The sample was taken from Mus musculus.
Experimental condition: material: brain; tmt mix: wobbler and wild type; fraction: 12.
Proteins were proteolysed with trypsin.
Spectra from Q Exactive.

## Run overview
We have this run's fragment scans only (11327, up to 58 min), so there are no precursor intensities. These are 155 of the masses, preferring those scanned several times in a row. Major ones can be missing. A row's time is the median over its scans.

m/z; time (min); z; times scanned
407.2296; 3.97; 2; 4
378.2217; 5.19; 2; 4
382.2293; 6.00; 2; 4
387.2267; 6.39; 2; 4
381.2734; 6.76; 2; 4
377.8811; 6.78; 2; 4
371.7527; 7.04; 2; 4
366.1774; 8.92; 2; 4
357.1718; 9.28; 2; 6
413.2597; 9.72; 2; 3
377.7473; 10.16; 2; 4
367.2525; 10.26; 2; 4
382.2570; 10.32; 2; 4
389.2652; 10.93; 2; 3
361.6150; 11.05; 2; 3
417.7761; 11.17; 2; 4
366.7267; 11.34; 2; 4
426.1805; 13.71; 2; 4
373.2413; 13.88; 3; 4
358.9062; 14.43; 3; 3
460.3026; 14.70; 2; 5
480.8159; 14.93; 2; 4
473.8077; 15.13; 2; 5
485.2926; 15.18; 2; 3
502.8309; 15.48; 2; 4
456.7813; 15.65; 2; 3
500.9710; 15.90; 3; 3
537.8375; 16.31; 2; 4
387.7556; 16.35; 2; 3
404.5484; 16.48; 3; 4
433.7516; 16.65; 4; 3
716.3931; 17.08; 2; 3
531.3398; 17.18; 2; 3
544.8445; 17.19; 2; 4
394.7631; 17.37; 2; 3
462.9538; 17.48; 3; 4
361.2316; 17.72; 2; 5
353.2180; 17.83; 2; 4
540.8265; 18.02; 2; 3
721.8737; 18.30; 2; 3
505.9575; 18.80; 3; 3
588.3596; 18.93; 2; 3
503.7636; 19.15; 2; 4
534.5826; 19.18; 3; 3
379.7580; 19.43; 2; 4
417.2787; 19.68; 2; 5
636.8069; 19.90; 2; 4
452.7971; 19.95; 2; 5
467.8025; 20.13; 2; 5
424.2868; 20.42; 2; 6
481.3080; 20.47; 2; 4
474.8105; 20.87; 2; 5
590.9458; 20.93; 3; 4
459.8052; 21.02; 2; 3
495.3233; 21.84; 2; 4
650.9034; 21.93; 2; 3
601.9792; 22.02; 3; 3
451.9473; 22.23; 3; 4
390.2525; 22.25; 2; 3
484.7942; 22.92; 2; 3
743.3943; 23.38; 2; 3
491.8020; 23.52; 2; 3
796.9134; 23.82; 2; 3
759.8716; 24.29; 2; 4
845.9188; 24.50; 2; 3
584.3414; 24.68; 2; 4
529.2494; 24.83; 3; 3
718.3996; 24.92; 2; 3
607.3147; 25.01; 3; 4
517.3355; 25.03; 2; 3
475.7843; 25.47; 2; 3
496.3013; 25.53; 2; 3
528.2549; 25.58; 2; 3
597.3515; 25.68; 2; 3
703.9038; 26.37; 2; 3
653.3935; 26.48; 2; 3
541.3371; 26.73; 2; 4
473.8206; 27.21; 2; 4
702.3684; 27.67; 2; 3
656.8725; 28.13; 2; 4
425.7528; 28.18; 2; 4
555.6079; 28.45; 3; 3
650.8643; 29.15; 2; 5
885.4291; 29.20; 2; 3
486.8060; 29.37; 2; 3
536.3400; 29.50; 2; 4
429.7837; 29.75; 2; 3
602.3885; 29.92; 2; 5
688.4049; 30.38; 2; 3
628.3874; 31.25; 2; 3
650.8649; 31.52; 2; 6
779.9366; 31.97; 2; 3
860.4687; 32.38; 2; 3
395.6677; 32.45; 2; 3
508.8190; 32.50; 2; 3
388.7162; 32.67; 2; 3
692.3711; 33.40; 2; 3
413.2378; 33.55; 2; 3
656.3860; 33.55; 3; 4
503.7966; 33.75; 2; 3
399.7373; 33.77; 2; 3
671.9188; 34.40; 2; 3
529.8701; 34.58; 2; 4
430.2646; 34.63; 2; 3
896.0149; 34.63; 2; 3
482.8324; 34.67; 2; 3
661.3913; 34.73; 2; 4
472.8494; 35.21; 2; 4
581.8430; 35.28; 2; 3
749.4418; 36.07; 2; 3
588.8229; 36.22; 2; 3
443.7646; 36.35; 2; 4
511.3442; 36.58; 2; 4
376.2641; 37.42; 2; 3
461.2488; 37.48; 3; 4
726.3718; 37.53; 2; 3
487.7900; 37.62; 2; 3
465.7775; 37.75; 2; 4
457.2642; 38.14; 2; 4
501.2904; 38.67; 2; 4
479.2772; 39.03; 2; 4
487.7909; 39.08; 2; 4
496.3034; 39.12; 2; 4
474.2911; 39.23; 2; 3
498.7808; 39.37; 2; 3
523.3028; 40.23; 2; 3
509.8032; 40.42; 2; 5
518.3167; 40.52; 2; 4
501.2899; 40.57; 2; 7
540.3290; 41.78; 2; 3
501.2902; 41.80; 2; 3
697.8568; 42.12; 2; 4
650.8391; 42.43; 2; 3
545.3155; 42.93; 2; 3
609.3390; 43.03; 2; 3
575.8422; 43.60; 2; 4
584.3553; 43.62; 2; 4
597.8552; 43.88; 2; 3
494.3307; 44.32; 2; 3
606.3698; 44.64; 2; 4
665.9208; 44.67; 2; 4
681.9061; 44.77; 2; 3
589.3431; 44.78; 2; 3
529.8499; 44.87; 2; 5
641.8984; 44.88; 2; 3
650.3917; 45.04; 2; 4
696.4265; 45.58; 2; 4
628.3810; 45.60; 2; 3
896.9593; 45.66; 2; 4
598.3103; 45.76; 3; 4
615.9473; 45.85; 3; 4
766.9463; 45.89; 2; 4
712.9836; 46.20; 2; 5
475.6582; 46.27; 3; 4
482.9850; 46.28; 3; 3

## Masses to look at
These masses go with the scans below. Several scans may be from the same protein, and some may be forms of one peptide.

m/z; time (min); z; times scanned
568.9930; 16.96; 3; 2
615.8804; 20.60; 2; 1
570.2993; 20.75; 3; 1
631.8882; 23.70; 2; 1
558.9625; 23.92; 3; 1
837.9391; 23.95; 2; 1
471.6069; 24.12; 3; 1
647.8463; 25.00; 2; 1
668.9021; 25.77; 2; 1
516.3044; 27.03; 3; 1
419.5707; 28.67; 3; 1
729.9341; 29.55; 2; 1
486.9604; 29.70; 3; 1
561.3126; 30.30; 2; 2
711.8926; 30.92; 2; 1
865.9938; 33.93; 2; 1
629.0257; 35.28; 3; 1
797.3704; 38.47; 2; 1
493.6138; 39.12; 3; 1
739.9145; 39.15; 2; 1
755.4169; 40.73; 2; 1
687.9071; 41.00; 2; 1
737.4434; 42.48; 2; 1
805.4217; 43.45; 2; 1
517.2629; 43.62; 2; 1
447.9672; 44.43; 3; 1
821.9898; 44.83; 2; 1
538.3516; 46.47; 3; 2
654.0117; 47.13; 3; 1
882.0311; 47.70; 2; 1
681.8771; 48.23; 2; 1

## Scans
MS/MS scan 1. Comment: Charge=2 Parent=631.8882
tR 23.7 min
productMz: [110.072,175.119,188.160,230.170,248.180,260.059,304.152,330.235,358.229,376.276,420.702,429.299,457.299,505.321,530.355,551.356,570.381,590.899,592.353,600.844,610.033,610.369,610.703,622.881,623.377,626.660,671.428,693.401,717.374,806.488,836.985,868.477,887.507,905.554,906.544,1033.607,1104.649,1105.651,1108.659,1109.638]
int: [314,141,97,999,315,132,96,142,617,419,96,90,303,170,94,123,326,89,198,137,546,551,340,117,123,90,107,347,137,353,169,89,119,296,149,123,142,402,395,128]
Assignments:
* 376.276 = y1 +K[+229.1629]
* 505.321 = y2 +E
* 592.353 = y3 +S
* 693.401 = y4 +T
* 806.488 = y5 +L
* 905.554 = y6 +V
* 358.229 = b1 +[+229.1629]-Q
* 457.299 = b2 +V
* 570.381 = b3 +L
* 671.428 = b4 +T
* 887.507 = b6 +SE
* 330.235 = a1
* 429.299 = a2
* 622.881 = parent-H2O^2
* 623.377 = parent-NH3^2
* 230.170 = intact tag
Putative peptide: [+229.1629]-QVLTSEK[+229.1629] (very strong, 99%)
From: Complement C3 (C3, P01027)

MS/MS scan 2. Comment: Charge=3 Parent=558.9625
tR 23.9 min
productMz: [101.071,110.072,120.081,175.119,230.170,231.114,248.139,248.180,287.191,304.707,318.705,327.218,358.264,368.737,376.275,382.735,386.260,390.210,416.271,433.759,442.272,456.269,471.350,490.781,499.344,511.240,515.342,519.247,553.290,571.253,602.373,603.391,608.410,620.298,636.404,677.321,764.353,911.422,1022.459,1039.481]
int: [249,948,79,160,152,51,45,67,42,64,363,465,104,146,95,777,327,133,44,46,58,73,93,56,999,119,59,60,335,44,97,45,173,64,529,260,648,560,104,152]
Assignments:
* 175.119 = y1 +R
* 390.210 = y3 +TN
* 519.247 = y4 +E
* 620.298 = y5 +T
* 677.321 = y6 +G
* 764.353 = y7 +S
* 911.422 = y8 +F
* 1039.481 = y9 +Q
* 287.191 = b1 +[+229.1629]-G
* 386.260 = b2 +V
* 499.344 = b3 +L
* 636.404 = b4 +H
* 318.705 = b4^2
* 382.735 = b5^2 +Q
* 456.269 = b6^2 +F
* 1022.459 = y9-NH3
* 511.240 = y9-H2O^2
* 490.781 = b7-H2O^2
* 358.264 = a2
* 471.350 = a3
* 608.410 = a4
* 553.290 = parent-NH3^3
* 101.071 = immonium Q
* 110.072 = immonium H
* 120.081 = immonium F
* 230.170 = intact tag
Putative peptide: [+229.1629]-GVLHQFSGTETNR (very strong, 99%)
From: Adenylate kinase 4, mitochondrial (Ak4, Q9WUR9)

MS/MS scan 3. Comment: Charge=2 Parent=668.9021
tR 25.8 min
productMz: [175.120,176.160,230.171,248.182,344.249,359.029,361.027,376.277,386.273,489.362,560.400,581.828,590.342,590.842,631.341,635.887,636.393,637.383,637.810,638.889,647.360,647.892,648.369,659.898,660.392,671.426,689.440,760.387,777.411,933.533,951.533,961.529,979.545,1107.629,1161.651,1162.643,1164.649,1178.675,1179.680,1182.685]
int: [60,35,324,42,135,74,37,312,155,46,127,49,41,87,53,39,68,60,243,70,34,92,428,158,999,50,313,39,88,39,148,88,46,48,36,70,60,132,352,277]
Assignments:
* 376.277 = y1 +K[+229.1629]
* 489.362 = y2 +I
* 560.400 = y3 +A
* 689.440 = y4 +E
* 951.533 = y6 +FD
* 386.273 = b1 +[+229.1629]-R
* 648.369 = b3 +FD
* 777.411 = b4 +E
* 961.529 = b6 +AI
* 671.426 = y4-H2O
* 933.533 = y6-H2O
* 631.341 = b3-NH3
* 760.387 = b4-NH3
* 659.898 = parent-H2O^2
* 660.392 = parent-NH3^2
* 230.171 = intact tag
Putative peptide: [+229.1629]-RFDEAIK[+229.1629] (very strong, 99%)
From: ATP-dependent 6-phosphofructokinase, muscle type (Pfkm, P47857)

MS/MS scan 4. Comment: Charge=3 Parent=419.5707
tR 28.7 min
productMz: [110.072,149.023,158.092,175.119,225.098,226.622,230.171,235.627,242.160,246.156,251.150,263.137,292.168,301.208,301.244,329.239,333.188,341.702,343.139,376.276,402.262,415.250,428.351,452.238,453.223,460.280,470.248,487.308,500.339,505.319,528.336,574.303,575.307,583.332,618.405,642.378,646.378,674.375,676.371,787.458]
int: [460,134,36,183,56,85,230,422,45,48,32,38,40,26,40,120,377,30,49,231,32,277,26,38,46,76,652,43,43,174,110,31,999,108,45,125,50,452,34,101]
Assignments:
* 175.119 = y1 +R
* 246.156 = y2 +A
* 333.188 = y3 +S
* 470.248 = y4 +H
* 235.627 = y4^2
* 583.332 = y5 +I
* 292.168 = y5^2
* 341.702 = y6^2 +V
* 329.239 = b1 +[+229.1629]-V
* 460.280 = b2 +M
* 575.307 = b3 +D
* 674.375 = b4 +V
* 787.458 = b5 +I
* 158.092 = y1-NH3
* 452.238 = y4-H2O
* 453.223 = y4-NH3
* 226.622 = y4-H2O^2
* 301.244 = a1
* 646.378 = a4
* 225.098 = int(HS)
* 251.150 = int(IH)
* 110.072 = immonium H
* 230.171 = intact tag
Putative peptide: [+229.1629]-VMDVIHSAR (very strong, 99%)
From: CDP-diacylglycerol--glycerol-3-phosphate 3-phosphatidyltransferase, mitochondrial (Pgs1, Q8BHF7)

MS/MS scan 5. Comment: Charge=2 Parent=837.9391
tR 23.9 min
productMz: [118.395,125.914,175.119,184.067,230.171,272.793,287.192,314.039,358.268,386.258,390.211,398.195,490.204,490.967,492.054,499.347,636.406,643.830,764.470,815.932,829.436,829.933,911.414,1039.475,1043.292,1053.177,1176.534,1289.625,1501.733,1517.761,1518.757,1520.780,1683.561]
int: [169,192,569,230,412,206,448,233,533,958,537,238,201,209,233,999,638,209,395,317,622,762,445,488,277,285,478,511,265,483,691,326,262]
The same neutral mass as scan 2, at another charge and at about the same time. Shared peaks include scan 2's b1, b2, b3, b4, y1, y3, y8 and y9.
Assignments:
* 175.119 = y1 +R
* 390.211 = y3 +TN
* 911.414 = y8
* 1039.475 = y9 +Q
* 1176.534 = y10 +H
* 1289.625 = y11 +L
* 287.192 = b1 +[+229.1629]-G
* 386.258 = b2 +V
* 499.347 = b3 +L
* 636.406 = b4 +H
* 764.470 = b5 +Q
* 358.268 = a2
* 829.436 = parent-NH3^2
* 230.171 = intact tag
* 829.933 = parent-NH3^2 13C
Putative peptide: [+229.1629]-GVLHQFSGTETNR (very strong, 99%)
From: Adenylate kinase 4, mitochondrial (Ak4, Q9WUR9)

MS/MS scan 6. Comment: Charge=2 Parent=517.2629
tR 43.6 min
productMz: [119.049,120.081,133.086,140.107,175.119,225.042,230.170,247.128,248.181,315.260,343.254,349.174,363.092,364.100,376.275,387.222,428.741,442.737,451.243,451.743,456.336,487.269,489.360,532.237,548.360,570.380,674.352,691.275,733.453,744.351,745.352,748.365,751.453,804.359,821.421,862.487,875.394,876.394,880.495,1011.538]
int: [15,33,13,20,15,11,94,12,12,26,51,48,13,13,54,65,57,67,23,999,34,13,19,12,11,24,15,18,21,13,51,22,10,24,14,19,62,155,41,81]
Assignments: nothing assigned
Putative peptide: unidentified

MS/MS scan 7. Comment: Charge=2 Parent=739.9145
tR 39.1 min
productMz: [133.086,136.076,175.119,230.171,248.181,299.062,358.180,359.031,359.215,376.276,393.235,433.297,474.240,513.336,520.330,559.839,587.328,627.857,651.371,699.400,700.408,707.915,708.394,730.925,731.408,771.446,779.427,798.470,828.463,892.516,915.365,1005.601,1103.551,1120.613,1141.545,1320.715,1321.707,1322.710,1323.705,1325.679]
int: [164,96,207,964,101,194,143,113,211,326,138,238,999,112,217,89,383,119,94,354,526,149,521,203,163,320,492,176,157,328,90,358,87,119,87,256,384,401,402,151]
Assignments:
* 376.276 = y1 +K[+229.1629]
* 433.297 = y2 +G
* 520.330 = y3 +S
* 651.371 = y4 +M
* 708.394 = y5 +G
* 779.427 = y6 +A
* 892.516 = y7 +L
* 1005.601 = y8 +I
* 1120.613 = y9 +D
* 359.215 = b1 +[+229.1629]-E
* 474.240 = b2 +D
* 587.328 = b3 +I
* 700.408 = b4 +L
* 771.446 = b5 +A
* 828.463 = b6 +G
* 1103.551 = b9 +MSG
* 730.925 = parent-H2O^2
* 731.408 = parent-NH3^2
* 230.171 = intact tag
Putative peptide: [+229.1629]-EDILAGMSGK[+229.1629] (very strong, 99%)
From: DNA topoisomerase 2-beta (Top2b, Q64511)

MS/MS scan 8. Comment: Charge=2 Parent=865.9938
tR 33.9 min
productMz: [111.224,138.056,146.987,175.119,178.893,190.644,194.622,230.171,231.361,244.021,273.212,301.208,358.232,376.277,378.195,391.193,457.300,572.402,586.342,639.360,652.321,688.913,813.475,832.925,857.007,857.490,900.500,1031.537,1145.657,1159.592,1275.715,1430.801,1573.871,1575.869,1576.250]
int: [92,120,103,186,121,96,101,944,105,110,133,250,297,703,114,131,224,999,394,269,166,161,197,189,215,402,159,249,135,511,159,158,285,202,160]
Assignments:
* 376.277 = y1 +K[+229.1629]
* 572.402 = y3 +PV
* 1145.657 = y8
* 1430.801 = y11 +GVE
* 301.208 = b1 +[+229.1629]-A
* 358.232 = b2 +G
* 457.300 = b3 +V
* 586.342 = b4 +E
* 813.475 = b6 +LN
* 900.500 = b7 +S
* 1031.537 = b8 +M
* 1159.592 = b9 +Q
* 273.212 = a1
* 857.007 = parent-H2O^2
* 857.490 = parent-NH3^2
* 230.171 = intact tag
Putative peptide: [+229.1629]-AGVELNSMQPVK[+229.1629] (very strong, 99%)
From: Solute carrier family 2, facilitated glucose transporter member 3 (Slc2a3, P32037)

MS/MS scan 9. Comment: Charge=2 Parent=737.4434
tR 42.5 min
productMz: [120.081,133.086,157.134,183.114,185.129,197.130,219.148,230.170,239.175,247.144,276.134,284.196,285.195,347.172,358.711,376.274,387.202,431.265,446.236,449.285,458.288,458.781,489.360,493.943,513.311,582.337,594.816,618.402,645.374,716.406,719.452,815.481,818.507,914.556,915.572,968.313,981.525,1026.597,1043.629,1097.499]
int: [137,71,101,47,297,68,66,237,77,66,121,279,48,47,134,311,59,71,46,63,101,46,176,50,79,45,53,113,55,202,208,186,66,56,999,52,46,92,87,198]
Assignments:
* 376.274 = y1 +K[+229.1629]
* 489.360 = y2 +L
* 618.402 = y3 +E
* 719.452 = y4 +T
* 915.572 = y6 +PV
* 458.288 = y6^2
* 1043.629 = y7 +Q
* 185.129 = b2 +AL
* 284.196 = b3 +V
* 431.265 = b4 +F
* 449.285 = y6-H2O^2
* 1026.597 = y7-NH3
* 513.311 = y7-H2O^2
* 157.134 = a2
* 197.130 = int(PV)
* 219.148 = int(VF-CO)
* 247.144 = int(VF)
* 276.134 = int(FQ)
* 120.081 = immonium F
* 230.170 = intact tag
Putative peptide: ALVFQPVTELK[+229.1629] (very strong, 99%)
From: ATP-dependent 6-phosphofructokinase, muscle type (Pfkm, P47857)

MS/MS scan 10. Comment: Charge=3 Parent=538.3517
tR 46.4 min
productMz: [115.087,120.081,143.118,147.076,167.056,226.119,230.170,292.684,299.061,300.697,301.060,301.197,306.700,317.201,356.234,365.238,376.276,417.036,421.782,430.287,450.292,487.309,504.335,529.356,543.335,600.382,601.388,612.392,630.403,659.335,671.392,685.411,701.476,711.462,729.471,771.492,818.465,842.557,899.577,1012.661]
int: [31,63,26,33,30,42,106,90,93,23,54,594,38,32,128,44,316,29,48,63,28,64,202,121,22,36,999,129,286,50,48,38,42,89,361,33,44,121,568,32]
Assignments:
* 376.276 = y1 +K[+229.1629]
* 504.335 = y2 +Q
* 601.388 = y3 +P
* 301.197 = y3^2
* 771.492 = y5 +GI
* 317.201 = b1 +[+229.1629]-S
* 430.287 = b2 +L
* 529.356 = b3 +V
* 630.403 = b4 +T
* 729.471 = b5 +V
* 842.557 = b6 +L
* 899.577 = b7 +G
* 1012.661 = b8 +I
* 487.309 = y2-NH3
* 292.684 = y3-NH3^2
* 612.392 = b4-H2O
* 711.462 = b5-H2O
* 701.476 = a5
* 226.119 = int(PQ)
* 230.170 = intact tag
Putative peptide: [+229.1629]-SLVTVLGIPQK[+229.1629] (very strong, 99%)
From: Cell adhesion molecule 3 (Cadm3, Q99N28)

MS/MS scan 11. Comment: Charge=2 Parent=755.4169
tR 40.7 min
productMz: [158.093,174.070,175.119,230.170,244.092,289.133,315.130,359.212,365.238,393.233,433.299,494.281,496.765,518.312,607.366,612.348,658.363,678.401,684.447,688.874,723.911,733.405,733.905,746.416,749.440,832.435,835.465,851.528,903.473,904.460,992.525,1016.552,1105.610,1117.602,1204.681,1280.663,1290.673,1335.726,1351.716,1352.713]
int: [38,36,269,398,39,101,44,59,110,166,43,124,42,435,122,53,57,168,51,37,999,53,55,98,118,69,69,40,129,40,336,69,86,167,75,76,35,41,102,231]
Assignments:
* 175.119 = y1 +R
* 518.312 = y4 +LVM
* 832.435 = y7 +AQD
* 903.473 = y8 +A
* 1016.552 = y9 +L
* 1117.602 = y10 +T
* 393.233 = b1 +[+229.1629]-Y
* 494.281 = b2 +T
* 607.366 = b3 +L
* 678.401 = b4 +A
* 749.440 = b5 +A
* 992.525 = b7 +QD
* 1105.610 = b8 +L
* 1204.681 = b9 +V
* 1335.726 = b10 +M
* 158.093 = y1-NH3
* 289.133 = y2-NH3
* 365.238 = a1
* 746.416 = parent-H2O^2
* 244.092 = int(QD)
* 315.130 = int(AQD)
* 230.170 = intact tag
Putative peptide: [+229.1629]-YTLAAQDLVMR (very strong, 99%)
From: Protein phosphatase 1H (Ppm1h, Q3UYC0)

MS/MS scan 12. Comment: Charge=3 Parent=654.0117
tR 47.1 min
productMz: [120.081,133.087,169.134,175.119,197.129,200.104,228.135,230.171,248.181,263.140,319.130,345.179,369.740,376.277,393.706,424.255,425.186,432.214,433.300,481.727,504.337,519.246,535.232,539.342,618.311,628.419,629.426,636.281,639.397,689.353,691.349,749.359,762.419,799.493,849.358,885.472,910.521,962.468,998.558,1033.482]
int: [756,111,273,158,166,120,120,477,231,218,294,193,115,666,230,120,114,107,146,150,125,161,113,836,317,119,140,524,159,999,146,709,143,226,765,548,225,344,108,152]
Assignments:
* 175.119 = y1 +R
* 535.232 = y4 +EC[+57.0215]A
* 636.281 = y5 +T
* 749.359 = y6 +L
* 962.468 = y8 +NV
* 519.246 = b2 +[+229.1629]-EC[+57.0215]
* 618.311 = b3 +V
* 689.353 = b4 +A
* 885.472 = b6 +PV
* 998.558 = b7 +L
* 424.255 = int(PVLN)
* 230.171 = intact tag
Putative peptide: [+229.1629]-EC[+57.0215]VAPVLNVLTEC[+57.0215]AR (very strong, 99%)
From: Chaperone Ric-8A (Ric8a, Q3TIR3)

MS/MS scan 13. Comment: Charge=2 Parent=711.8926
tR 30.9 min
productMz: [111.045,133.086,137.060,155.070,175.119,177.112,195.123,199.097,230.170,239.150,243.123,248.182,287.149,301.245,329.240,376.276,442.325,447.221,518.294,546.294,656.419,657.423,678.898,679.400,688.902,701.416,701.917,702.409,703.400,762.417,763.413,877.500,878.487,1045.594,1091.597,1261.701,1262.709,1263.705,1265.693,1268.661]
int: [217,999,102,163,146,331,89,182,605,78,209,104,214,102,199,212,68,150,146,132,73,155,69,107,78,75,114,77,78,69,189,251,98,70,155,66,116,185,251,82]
Assignments:
* 376.276 = y1 +K[+229.1629]
* 877.500 = y5
* 447.221 = b2 +[+229.1629]-GC[+57.0215]
* 546.294 = b3 +V
* 763.413 = y4-NH3
* 518.294 = a3
* 230.170 = intact tag
Putative peptide: [+229.1629]-GC[+57.0215]VPQFEK[+229.1629] (strong, 90%)
From: Tetraspanin-5 (Tspan5, P62080)

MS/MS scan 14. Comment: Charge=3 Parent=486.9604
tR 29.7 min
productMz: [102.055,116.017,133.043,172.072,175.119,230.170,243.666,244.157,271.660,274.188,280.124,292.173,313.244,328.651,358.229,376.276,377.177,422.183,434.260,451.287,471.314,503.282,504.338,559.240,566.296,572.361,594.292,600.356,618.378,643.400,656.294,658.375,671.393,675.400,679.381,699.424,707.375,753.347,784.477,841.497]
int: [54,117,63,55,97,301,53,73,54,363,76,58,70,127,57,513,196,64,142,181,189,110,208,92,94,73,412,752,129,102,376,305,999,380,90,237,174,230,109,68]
Assignments:
* 376.276 = y1 +K[+229.1629]
* 504.338 = y2 +Q
* 618.378 = y3 +N
* 675.400 = y4 +G
* 358.229 = b2 +[+229.1629]-AG
* 471.314 = b3 +L
* 600.356 = b4 +E
* 671.393 = b5 +A
* 784.477 = b6 +I
* 841.497 = b7 +G
* 244.157 = y2-NH3^2
* 658.375 = y4-NH3
* 572.361 = a4
* 643.400 = a5
* 172.072 = int(GN)
* 102.055 = immonium E
* 230.170 = intact tag
Putative peptide: [+229.1629]-AGLEAIGNQK[+229.1629] (very strong, 99%)
From: SPARC-like protein 1 (Sparcl1, P70663)
Likely interfering peptide: [+229.1629]-GFC[+57.0215]LPPHC[+57.0215]SR, charge 3, m/z 487.24; its peaks: y1 175.119, y3 422.183, b2 434.260, y4 559.240, b3 594.292, y5 656.294, b4 707.375, y6 753.347

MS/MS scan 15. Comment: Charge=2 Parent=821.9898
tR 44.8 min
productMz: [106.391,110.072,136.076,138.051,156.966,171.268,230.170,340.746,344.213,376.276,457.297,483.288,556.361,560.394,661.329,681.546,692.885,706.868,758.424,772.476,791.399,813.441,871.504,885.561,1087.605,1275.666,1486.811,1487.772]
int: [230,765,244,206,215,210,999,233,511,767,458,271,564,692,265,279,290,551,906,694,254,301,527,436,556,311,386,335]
Assignments:
* 376.276 = y1 +K[+229.1629]
* 560.394 = y3 +LA
* 772.476 = y5 +PD
* 885.561 = y6 +I
* 344.213 = b1 +[+229.1629]-N
* 457.297 = b2 +L
* 556.361 = b3 +V
* 758.424 = b5 +SD
* 871.504 = b6 +I
* 230.170 = intact tag
Putative peptide: [+229.1629]-NLVSDIPDLAK[+229.1629] (very strong, 99%)
From: Rho guanine nucleotide exchange factor TIAM1 (Tiam1, Q60610)

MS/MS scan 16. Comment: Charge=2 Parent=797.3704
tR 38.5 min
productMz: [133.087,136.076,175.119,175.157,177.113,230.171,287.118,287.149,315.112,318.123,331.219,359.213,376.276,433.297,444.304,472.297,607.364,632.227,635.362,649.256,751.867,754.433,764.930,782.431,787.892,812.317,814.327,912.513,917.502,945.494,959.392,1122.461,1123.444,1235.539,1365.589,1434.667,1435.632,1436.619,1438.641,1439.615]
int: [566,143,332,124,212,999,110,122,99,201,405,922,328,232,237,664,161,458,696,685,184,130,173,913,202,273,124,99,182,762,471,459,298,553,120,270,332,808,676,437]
Assignments:
* 175.119 = y1 +R
* 649.256 = y5
* 812.317 = y6 +Y
* 959.392 = y7 +F
* 1122.461 = y8 +Y
* 1235.539 = y9 +L
* 359.213 = b1 +[+229.1629]-E
* 472.297 = b2 +L
* 635.362 = b3 +Y
* 782.431 = b4 +F
* 945.494 = b5 +Y
* 318.123 = y2-NH3
* 632.227 = y5-NH3
* 331.219 = a1
* 444.304 = a2
* 607.364 = a3
* 754.433 = a4
* 917.502 = a5
* 315.112 = int(PGC[+57.0215])
* 136.076 = immonium Y
* 230.171 = intact tag
Putative peptide: [+229.1629]-ELYFYPGC[+57.0215]C[+57.0215]R (very strong, 99%)
From: Dystrophia myotonica WD repeat-containing protein (Dmwd, Q08274)

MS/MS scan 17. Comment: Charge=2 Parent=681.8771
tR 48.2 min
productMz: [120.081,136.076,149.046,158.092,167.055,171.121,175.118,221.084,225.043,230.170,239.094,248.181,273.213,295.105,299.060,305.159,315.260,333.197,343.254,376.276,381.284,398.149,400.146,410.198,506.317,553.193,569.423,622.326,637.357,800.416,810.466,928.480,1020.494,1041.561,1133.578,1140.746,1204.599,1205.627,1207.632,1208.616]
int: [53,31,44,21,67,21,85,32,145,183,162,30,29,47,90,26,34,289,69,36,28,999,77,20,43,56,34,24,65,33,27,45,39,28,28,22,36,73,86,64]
Assignments:
* 175.118 = y1 +R
* 1020.494 = y7
* 343.254 = b1 +[+229.1629]-L
* 506.317 = b2 +Y
* 637.357 = b3 +M
* 800.416 = b4 +Y
* 928.480 = b5 +Q
* 1041.561 = b6 +L
* 158.092 = y1-NH3
* 305.159 = y2-NH3
* 315.260 = a1
* 120.081 = immonium F
* 136.076 = immonium Y
* 230.170 = intact tag
Putative peptide: [+229.1629]-LYMYQLFR (very strong, 99%)
From: Glycogen synthase kinase-3 beta (Gsk3b, Q9WV60)

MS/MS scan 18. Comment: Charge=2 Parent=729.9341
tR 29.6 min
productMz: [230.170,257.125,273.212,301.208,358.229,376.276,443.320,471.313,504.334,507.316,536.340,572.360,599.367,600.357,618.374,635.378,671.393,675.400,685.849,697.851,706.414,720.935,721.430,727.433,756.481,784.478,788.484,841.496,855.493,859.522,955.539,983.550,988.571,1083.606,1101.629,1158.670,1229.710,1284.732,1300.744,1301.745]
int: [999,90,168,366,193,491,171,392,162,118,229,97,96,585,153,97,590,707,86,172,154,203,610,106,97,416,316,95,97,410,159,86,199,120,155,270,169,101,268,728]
Same neutral mass as scan 14, in a different charge state and at about the same time. Shared peaks include that scan's b4, b5, b6, b7, y1, y2, y3 and y4.
Assignments:
* 376.276 = y1 +K[+229.1629]
* 504.334 = y2 +Q
* 618.374 = y3 +N
* 675.400 = y4 +G
* 788.484 = y5 +I
* 859.522 = y6 +A
* 988.571 = y7 +E
* 1158.670 = y9 +GL
* 301.208 = b1 +[+229.1629]-A
* 358.229 = b2 +G
* 471.313 = b3 +L
* 600.357 = b4 +E
* 671.393 = b5 +A
* 784.478 = b6 +I
* 841.496 = b7 +G
* 955.539 = b8 +N
* 1083.606 = b9 +Q
* 273.212 = a1
* 443.320 = a3
* 572.360 = a4
* 756.481 = a6
* 720.935 = parent-H2O^2
* 721.430 = parent-NH3^2
* 230.170 = intact tag
Putative peptide: [+229.1629]-AGLEAIGNQK[+229.1629] (very strong, 99%)
From: SPARC-like protein 1 (Sparcl1, P70663)

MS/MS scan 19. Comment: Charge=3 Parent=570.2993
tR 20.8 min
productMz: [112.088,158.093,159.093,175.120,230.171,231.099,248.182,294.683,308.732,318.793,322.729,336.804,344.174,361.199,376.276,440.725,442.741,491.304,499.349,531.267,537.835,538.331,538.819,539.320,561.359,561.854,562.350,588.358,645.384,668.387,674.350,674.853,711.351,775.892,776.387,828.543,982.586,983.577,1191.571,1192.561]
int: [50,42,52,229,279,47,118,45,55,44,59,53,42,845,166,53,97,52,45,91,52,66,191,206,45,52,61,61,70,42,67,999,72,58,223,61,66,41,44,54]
Assignments:
* 175.120 = y1 +R
* 361.199 = y2 +W
* 322.729 = b2^2 +[+229.1629]-GK[+229.1629]
* 674.853 = b9^2
* 158.093 = y1-NH3
* 344.174 = y2-NH3
* 112.088 = immonium R-NH3
* 159.093 = immonium W
* 230.171 = intact tag
Putative peptide: [+229.1629]-GK[+229.1629]PTSSGC[+57.0215]DWR (strong, 90%)
From: Excitatory amino acid transporter 3 (Slc1a1, P51906)

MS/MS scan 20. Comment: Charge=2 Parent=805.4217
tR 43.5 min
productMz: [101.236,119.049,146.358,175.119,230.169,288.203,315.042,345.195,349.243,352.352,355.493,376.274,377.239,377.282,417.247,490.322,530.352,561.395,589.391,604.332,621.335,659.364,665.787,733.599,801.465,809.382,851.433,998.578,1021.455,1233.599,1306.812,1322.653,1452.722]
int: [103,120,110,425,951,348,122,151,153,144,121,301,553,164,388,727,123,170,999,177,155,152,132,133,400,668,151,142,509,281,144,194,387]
Assignments:
* 175.119 = y1 +R
* 288.203 = y2 +I
* 417.247 = y3 +E
* 809.382 = y6 +YND
* 1021.455 = y8 +PD
* 1233.599 = y10 +LV
* 377.239 = b1 +[+229.1629]-F
* 490.322 = b2 +L
* 589.391 = b3 +V
* 801.465 = b5 +PD
* 1322.653 = b9
* 349.243 = a1
* 561.395 = a3
* 230.169 = intact tag
Putative peptide: [+229.1629]-FLVPDYNDEIR (very strong, 99%)
From: KH domain-containing, RNA-binding, signal transduction-associated protein 2 (Khdrbs2, Q9WU01)

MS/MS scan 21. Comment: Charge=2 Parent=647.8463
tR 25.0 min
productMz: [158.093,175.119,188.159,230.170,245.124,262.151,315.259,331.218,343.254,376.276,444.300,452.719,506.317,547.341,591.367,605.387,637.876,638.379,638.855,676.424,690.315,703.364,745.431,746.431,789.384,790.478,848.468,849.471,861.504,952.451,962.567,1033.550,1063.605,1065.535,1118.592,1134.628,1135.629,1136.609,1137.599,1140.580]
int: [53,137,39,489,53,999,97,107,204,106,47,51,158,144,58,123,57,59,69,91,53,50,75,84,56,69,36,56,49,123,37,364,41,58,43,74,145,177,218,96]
Assignments:
* 175.119 = y1 +R
* 262.151 = y2 +S
* 690.315 = y7
* 789.384 = y8 +V
* 952.451 = y9 +Y
* 343.254 = b1 +[+229.1629]-L
* 506.317 = b2 +Y
* 605.387 = b3 +V
* 676.424 = b4 +A
* 861.504 = b6 +NA
* 1033.550 = b8 +GD
* 158.093 = y1-NH3
* 245.124 = y2-NH3
* 315.259 = a1
* 230.170 = intact tag
Putative peptide: [+229.1629]-LYVANAGDSR (very strong, 99%)
From: Protein phosphatase 1H (Ppm1h, Q3UYC0) (or a close relative)

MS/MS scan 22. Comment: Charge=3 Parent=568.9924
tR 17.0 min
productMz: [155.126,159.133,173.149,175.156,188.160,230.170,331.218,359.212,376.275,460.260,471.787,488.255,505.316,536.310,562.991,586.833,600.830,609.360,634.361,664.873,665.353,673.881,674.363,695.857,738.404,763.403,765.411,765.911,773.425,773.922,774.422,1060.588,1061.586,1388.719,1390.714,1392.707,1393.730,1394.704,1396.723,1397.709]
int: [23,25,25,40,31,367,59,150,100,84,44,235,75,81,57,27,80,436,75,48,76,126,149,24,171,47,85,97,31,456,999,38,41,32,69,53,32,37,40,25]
Assignments:
* 376.275 = y1 +K[+229.1629]
* 505.316 = y2 +E
* 634.361 = y3 +E
* 763.403 = y4 +E
* 609.360 = y6^2 +PK[+229.1629]
* 673.881 = y7^2 +E
* 359.212 = b1 +[+229.1629]-E
* 488.255 = b2 +E
* 471.787 = b4^2 +PK[+229.1629]
* 536.310 = b5^2 +E
* 600.830 = b6^2 +E
* 665.353 = b7^2 +E
* 664.873 = y7-H2O^2
* 331.218 = a1
* 460.260 = a2
* 562.991 = parent-H2O^3
* 230.170 = intact tag
Putative peptide: [+229.1629]-EEPK[+229.1629]EEEK[+229.1629] (very strong, 99%)
From: Synaptotagmin-1 (Syt1, P46096)

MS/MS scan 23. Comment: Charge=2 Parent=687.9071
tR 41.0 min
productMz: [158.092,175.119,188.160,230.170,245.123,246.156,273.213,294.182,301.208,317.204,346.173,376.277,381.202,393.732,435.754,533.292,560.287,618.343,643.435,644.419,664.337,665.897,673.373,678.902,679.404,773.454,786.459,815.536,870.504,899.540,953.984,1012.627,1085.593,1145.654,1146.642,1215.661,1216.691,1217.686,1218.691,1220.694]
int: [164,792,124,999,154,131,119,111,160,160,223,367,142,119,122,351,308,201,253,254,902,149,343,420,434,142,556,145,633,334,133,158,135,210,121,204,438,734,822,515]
Assignments:
* 175.119 = y1 +R
* 815.536 = y7
* 317.204 = b1 +[+229.1629]-S
* 560.287 = b3 +NE
* 673.373 = b4 +L
* 786.459 = b5 +L
* 899.540 = b6 +L
* 1012.627 = b7 +L
* 158.092 = y1-NH3
* 245.123 = y2-NH3
* 346.173 = y3-NH3
* 678.902 = parent-H2O^2
* 679.404 = parent-NH3^2
* 230.170 = intact tag
Putative peptide: [+229.1629]-SNELLLLTSR (very strong, 99%)
From: Mitochondrial protein C2orf69 homolog (Q9D9H8)

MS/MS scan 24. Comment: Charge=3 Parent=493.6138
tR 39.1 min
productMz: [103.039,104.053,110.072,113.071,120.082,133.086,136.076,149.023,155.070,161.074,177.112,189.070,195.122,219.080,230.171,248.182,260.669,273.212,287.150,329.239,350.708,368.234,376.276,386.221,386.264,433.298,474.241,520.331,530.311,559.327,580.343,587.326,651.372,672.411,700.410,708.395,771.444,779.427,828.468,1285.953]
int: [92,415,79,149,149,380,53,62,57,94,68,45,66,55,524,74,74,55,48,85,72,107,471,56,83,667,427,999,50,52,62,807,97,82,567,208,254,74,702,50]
The same neutral mass as scan 7, at another charge and at about the same time. Recurring here: that scan's b5, b6, y1, y2, y3, y4, y5 and y6.
Assignments:
* 376.276 = y1 +K[+229.1629]
* 433.298 = y2 +G
* 520.331 = y3 +S
* 260.669 = y3^2
* 651.372 = y4 +M
* 708.395 = y5 +G
* 779.427 = y6 +A
* 474.241 = b2 +[+229.1629]-ED
* 587.326 = b3 +I
* 700.410 = b4 +L
* 771.444 = b5 +A
* 828.468 = b6 +G
* 559.327 = a3
* 672.411 = a4
* 161.074 = int(GM-CO)
* 189.070 = int(GM)
* 219.080 = int(MS)
* 104.053 = immonium M
* 230.171 = intact tag
Putative peptide: [+229.1629]-EDILAGMSGK[+229.1629] (very strong, 99%)
From: DNA topoisomerase 2-beta (Top2b, Q64511)

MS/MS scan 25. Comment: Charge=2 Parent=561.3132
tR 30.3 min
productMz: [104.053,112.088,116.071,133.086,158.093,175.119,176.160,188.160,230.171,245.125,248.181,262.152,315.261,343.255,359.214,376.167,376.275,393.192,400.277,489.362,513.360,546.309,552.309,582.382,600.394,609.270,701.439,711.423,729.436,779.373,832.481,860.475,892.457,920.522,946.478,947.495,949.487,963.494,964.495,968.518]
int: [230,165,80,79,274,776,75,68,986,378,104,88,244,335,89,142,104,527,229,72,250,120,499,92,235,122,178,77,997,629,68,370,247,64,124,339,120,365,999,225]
Assignments:
* 175.119 = y1 +R
* 262.152 = y2 +S
* 393.192 = y3 +M
* 609.270 = y5 +SE
* 779.373 = y7 +GL
* 343.255 = b1 +[+229.1629]-L
* 400.277 = b2 +G
* 513.360 = b3 +L
* 600.394 = b4 +S
* 729.436 = b5 +E
* 860.475 = b6 +M
* 158.093 = y1-NH3
* 245.125 = y2-NH3
* 376.167 = y3-NH3
* 582.382 = b4-H2O
* 711.423 = b5-H2O
* 315.261 = a1
* 701.439 = a5
* 832.481 = a6
* 552.309 = parent-H2O^2
* 104.053 = immonium M
* 112.088 = immonium R-NH3
* 230.171 = intact tag
Putative peptide: [+229.1629]-LGLSEMSR (very strong, 99%)
From: Calretinin (Calb2, Q08331)

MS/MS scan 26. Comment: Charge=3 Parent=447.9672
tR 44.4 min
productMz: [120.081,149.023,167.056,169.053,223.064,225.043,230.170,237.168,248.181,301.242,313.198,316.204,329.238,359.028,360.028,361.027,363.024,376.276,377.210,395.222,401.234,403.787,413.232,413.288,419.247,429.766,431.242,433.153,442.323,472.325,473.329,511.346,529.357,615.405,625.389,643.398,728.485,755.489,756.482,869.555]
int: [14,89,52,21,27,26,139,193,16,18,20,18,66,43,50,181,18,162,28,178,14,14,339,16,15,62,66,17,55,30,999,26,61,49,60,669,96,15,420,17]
Assignments:
* 376.276 = y1 +K[+229.1629]
* 473.329 = y2 +P
* 237.168 = y2^2
* 329.238 = b1 +[+229.1629]-V
* 643.398 = b4 +NIS
* 756.482 = b5 +L
* 625.389 = b4-H2O
* 301.242 = a1
* 615.405 = a4
* 728.485 = a5
* 230.170 = intact tag
Putative peptide: [+229.1629]-VNISLLPK[+229.1629] (strong, 95%)
From: N-acetylglucosamine-1-phosphotransferase subunits alpha/beta (Gnptab, Q69ZN6)

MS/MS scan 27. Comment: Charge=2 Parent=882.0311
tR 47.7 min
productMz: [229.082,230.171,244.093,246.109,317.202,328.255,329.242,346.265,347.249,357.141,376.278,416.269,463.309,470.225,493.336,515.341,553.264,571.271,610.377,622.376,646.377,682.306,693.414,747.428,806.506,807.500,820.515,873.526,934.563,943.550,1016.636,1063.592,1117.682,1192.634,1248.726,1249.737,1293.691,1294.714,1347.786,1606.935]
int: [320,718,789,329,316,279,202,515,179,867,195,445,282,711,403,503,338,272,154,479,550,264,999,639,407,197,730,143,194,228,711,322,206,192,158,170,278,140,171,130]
Assignments:
* 376.278 = y1 +K[+229.1629]
* 463.309 = y2 +S
* 610.377 = y3 +F
* 820.515 = y5 +PL
* 1016.636 = y7 +PV
* 1117.682 = y8 +T
* 1248.726 = y9 +M
* 1347.786 = y10 +V
* 317.202 = b1 +[+229.1629]-S
* 416.269 = b2 +V
* 515.341 = b3 +V
* 646.377 = b4 +M
* 747.428 = b5 +T
* 943.550 = b7 +PV
* 873.526 = parent-NH3^2
* 230.171 = intact tag
* 1249.737 = y9 13C
Putative peptide: [+229.1629]-SVVMTPVPLFSK[+229.1629] (very strong, 99%)
From: Cyclin-G-associated kinase (Gak, Q99KY4)

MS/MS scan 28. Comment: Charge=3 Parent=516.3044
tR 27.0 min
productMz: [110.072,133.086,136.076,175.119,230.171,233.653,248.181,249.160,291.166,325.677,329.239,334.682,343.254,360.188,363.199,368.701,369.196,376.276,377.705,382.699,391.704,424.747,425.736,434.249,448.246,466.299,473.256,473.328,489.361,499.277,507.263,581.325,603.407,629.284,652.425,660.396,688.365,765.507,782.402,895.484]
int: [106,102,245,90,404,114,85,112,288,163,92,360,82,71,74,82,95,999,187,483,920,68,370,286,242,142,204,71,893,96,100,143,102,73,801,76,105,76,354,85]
Assignments:
* 376.276 = y1 +K[+229.1629]
* 489.361 = y2 +I
* 652.425 = y3 +Y
* 765.507 = y4 +I
* 329.239 = b1 +[+229.1629]-V
* 466.299 = b2 +H
* 233.653 = b2^2
* 581.325 = b3 +D
* 291.166 = b3^2
* 334.682 = b4^2 +S
* 782.402 = b5 +N
* 391.704 = b5^2
* 895.484 = b6 +I
* 448.246 = b6^2
* 325.677 = b4-H2O^2
* 382.699 = b5-H2O^2
* 110.072 = immonium H
* 136.076 = immonium Y
* 230.171 = intact tag
Putative peptide: [+229.1629]-VHDSNIYIK[+229.1629] (very strong, 99%)
From: Protein phosphatase 1H (Ppm1h, Q3UYC0)

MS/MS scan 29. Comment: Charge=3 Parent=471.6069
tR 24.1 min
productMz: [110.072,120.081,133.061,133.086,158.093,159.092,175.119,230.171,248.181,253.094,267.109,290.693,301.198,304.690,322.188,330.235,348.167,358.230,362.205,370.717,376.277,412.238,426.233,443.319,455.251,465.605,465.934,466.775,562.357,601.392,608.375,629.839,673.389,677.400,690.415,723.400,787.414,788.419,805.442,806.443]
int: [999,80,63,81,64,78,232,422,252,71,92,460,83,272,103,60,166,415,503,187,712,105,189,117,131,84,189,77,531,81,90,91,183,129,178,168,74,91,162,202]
Assignments:
* 376.277 = y1 +K[+229.1629]
* 562.357 = y2 +W
* 690.415 = y3 +Q
* 805.442 = y4 +D
* 358.230 = b1 +[+229.1629]-Q
* 608.375 = b3 +IH
* 304.690 = b3^2
* 723.400 = b4 +D
* 362.205 = b4^2
* 426.233 = b5^2 +Q
* 673.389 = y3-NH3
* 788.419 = y4-NH3
* 330.235 = a1
* 443.319 = a2
* 465.605 = parent-H2O^3
* 465.934 = parent-NH3^3
* 253.094 = int(HD)
* 110.072 = immonium H
* 159.092 = immonium W
* 230.171 = intact tag
Putative peptide: [+229.1629]-QIHDQWK[+229.1629] (very strong, 99%)
From: Glutamate carboxypeptidase 2 (Folh1, O35409)

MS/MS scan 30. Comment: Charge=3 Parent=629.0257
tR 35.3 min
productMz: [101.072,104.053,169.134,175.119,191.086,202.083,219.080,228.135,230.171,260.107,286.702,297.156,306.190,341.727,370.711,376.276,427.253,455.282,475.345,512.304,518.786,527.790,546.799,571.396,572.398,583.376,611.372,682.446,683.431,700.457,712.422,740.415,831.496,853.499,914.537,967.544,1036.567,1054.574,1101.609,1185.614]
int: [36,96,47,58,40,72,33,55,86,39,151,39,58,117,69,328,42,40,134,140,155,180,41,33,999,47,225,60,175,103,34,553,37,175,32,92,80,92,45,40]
Against scan 8, the neutral mass is about 154.08 Da heavier. The peaks in common include that scan's y1 and y3. Shifted by that mass: scan 8's b1 to 455.282 (b3 here), b2 to 512.304 (b4 here), b3 to 611.372 (b5 here), b4 to 740.415 (b6 here), b6 to 967.544 (b8 here).
Assignments:
* 376.276 = y1 +K[+229.1629]
* 475.345 = y2 +V
* 572.398 = y3 +P
* 286.702 = y3^2
* 700.457 = y4 +Q
* 831.496 = y5 +M
* 455.282 = b3 +[+229.1629]-GPA
* 512.304 = b4 +G
* 611.372 = b5 +V
* 740.415 = b6 +E
* 853.499 = b7 +L
* 967.544 = b8 +N
* 1054.574 = b9 +S
* 1185.614 = b10 +M
* 682.446 = y4-H2O
* 683.431 = y4-NH3
* 1036.567 = b9-H2O
* 583.376 = a5
* 712.422 = a6
* 191.086 = int(SM-CO)
* 202.083 = int(NS)
* 219.080 = int(SM)
* 228.135 = int(LN)
* 260.107 = int(MQ)
* 101.072 = immonium Q
* 104.053 = immonium M
* 230.171 = intact tag
Putative peptide: [+229.1629]-GPAGVELNSMQPVK[+229.1629] (very strong, 99%)
From: Solute carrier family 2, facilitated glucose transporter member 3 (Slc2a3, P32037)

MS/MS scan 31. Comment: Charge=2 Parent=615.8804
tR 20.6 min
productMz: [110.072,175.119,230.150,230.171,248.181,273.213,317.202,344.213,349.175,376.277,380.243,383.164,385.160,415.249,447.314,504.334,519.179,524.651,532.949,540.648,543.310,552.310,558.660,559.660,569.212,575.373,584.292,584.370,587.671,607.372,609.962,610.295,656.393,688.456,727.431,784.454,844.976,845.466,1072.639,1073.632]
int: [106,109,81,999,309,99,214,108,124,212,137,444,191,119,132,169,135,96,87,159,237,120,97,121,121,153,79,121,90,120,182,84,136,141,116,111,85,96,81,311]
Assignments:
* 376.277 = y1 +K[+229.1629]
* 447.314 = y2 +A
* 504.334 = y3 +G
* 575.373 = y4 +A
* 688.456 = y5 +L
* 344.213 = b1 +[+229.1629]-N
* 415.249 = b2 +A
* 543.310 = b3 +Q
* 656.393 = b4 +L
* 727.431 = b5 +A
* 784.454 = b6 +G
* 607.372 = parent-NH3^2
* 230.171 = intact tag
Putative peptide: [+229.1629]-NAQLAGAK[+229.1629] (very strong, 99%)
From: Glutamate carboxypeptidase 2 (Folh1, O35409)

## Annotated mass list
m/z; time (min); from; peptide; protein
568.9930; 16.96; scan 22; [+229.1629]-EEPK[+229.1629]EEEK[+229.1629]; Syt1
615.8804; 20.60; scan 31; [+229.1629]-NAQLAGAK[+229.1629]; Folh1
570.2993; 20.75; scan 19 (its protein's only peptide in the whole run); [+229.1629]-GK[+229.1629]PTSSGC[+57.0215]DWR; Slc1a1 (rests on one peptide)
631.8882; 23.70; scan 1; [+229.1629]-QVLTSEK[+229.1629]; C3
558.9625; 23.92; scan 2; [+229.1629]-GVLHQFSGTETNR; Ak4
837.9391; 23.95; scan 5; [+229.1629]-GVLHQFSGTETNR; Ak4
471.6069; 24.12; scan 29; [+229.1629]-QIHDQWK[+229.1629]; Folh1
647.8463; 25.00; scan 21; [+229.1629]-LYVANAGDSR; Ppm1h (or a close relative)
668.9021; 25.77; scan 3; [+229.1629]-RFDEAIK[+229.1629]; Pfkm
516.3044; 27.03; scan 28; [+229.1629]-VHDSNIYIK[+229.1629]; Ppm1h
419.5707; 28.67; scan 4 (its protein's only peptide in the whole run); [+229.1629]-VMDVIHSAR; Pgs1 (rests on one peptide)
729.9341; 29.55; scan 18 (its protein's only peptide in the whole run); [+229.1629]-AGLEAIGNQK[+229.1629]; Sparcl1 (rests on one peptide)
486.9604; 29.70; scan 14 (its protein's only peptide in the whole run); [+229.1629]-AGLEAIGNQK[+229.1629]; Sparcl1 (rests on one peptide)
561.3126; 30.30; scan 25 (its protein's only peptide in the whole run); [+229.1629]-LGLSEMSR; Calb2 (rests on one peptide)
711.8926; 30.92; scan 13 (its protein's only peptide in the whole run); [+229.1629]-GC[+57.0215]VPQFEK[+229.1629]; Tspan5 (rests on one peptide)
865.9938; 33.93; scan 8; [+229.1629]-AGVELNSMQPVK[+229.1629]; Slc2a3
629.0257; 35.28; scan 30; [+229.1629]-GPAGVELNSMQPVK[+229.1629]; Slc2a3
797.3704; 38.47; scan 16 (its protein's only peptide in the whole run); [+229.1629]-ELYFYPGC[+57.0215]C[+57.0215]R; Dmwd (rests on one peptide)
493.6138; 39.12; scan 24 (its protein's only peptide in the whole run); [+229.1629]-EDILAGMSGK[+229.1629]; Top2b (rests on one peptide)
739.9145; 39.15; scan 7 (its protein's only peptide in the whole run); [+229.1629]-EDILAGMSGK[+229.1629]; Top2b (rests on one peptide)
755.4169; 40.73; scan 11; [+229.1629]-YTLAAQDLVMR; Ppm1h
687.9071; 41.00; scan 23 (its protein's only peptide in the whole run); [+229.1629]-SNELLLLTSR; Mitochondrial protein C2orf69 homolog (Q9D9H8) (rests on one peptide)
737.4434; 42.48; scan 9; ALVFQPVTELK[+229.1629]; Pfkm
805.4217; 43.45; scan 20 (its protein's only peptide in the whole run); [+229.1629]-FLVPDYNDEIR; Khdrbs2 (rests on one peptide)
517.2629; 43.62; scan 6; unlabelled; -
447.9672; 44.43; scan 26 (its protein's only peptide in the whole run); [+229.1629]-VNISLLPK[+229.1629]; Gnptab (rests on one peptide)
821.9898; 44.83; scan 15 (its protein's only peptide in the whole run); [+229.1629]-NLVSDIPDLAK[+229.1629]; Tiam1 (rests on one peptide)
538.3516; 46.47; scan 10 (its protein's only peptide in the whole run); [+229.1629]-SLVTVLGIPQK[+229.1629]; Cadm3 (rests on one peptide)
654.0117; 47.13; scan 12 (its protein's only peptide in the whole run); [+229.1629]-EC[+57.0215]VAPVLNVLTEC[+57.0215]AR; Ric8a (rests on one peptide)
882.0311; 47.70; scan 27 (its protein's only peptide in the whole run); [+229.1629]-SVVMTPVPLFSK[+229.1629]; Gak (rests on one peptide)
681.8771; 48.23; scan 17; [+229.1629]-LYMYQLFR; Gsk3b

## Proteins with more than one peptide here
- Scans 3 and 9: 2 peptides of ATP-dependent 6-phosphofructokinase, muscle type (Pfkm, P47857). These scans cover residues 366-372 and 717-727 of its 780 residues.
- Scans 8 and 30: 2 peptides of Solute carrier family 2, facilitated glucose transporter member 3 (Slc2a3, P32037). These scans cover residues 474-487 of its 493 residues.
- Scans 11, 21 and 28: 3 peptides of Protein phosphatase 1H (Ppm1h, Q3UYC0). These scans cover residues 280-289, 398-406 and 466-476 of its 513 residues. 1 of the peptides could also come from a close relative.
- Scans 29 and 31: 2 peptides of Glutamate carboxypeptidase 2 (Folh1, O35409). These scans cover residues 97-103 and 218-225 of its 752 residues.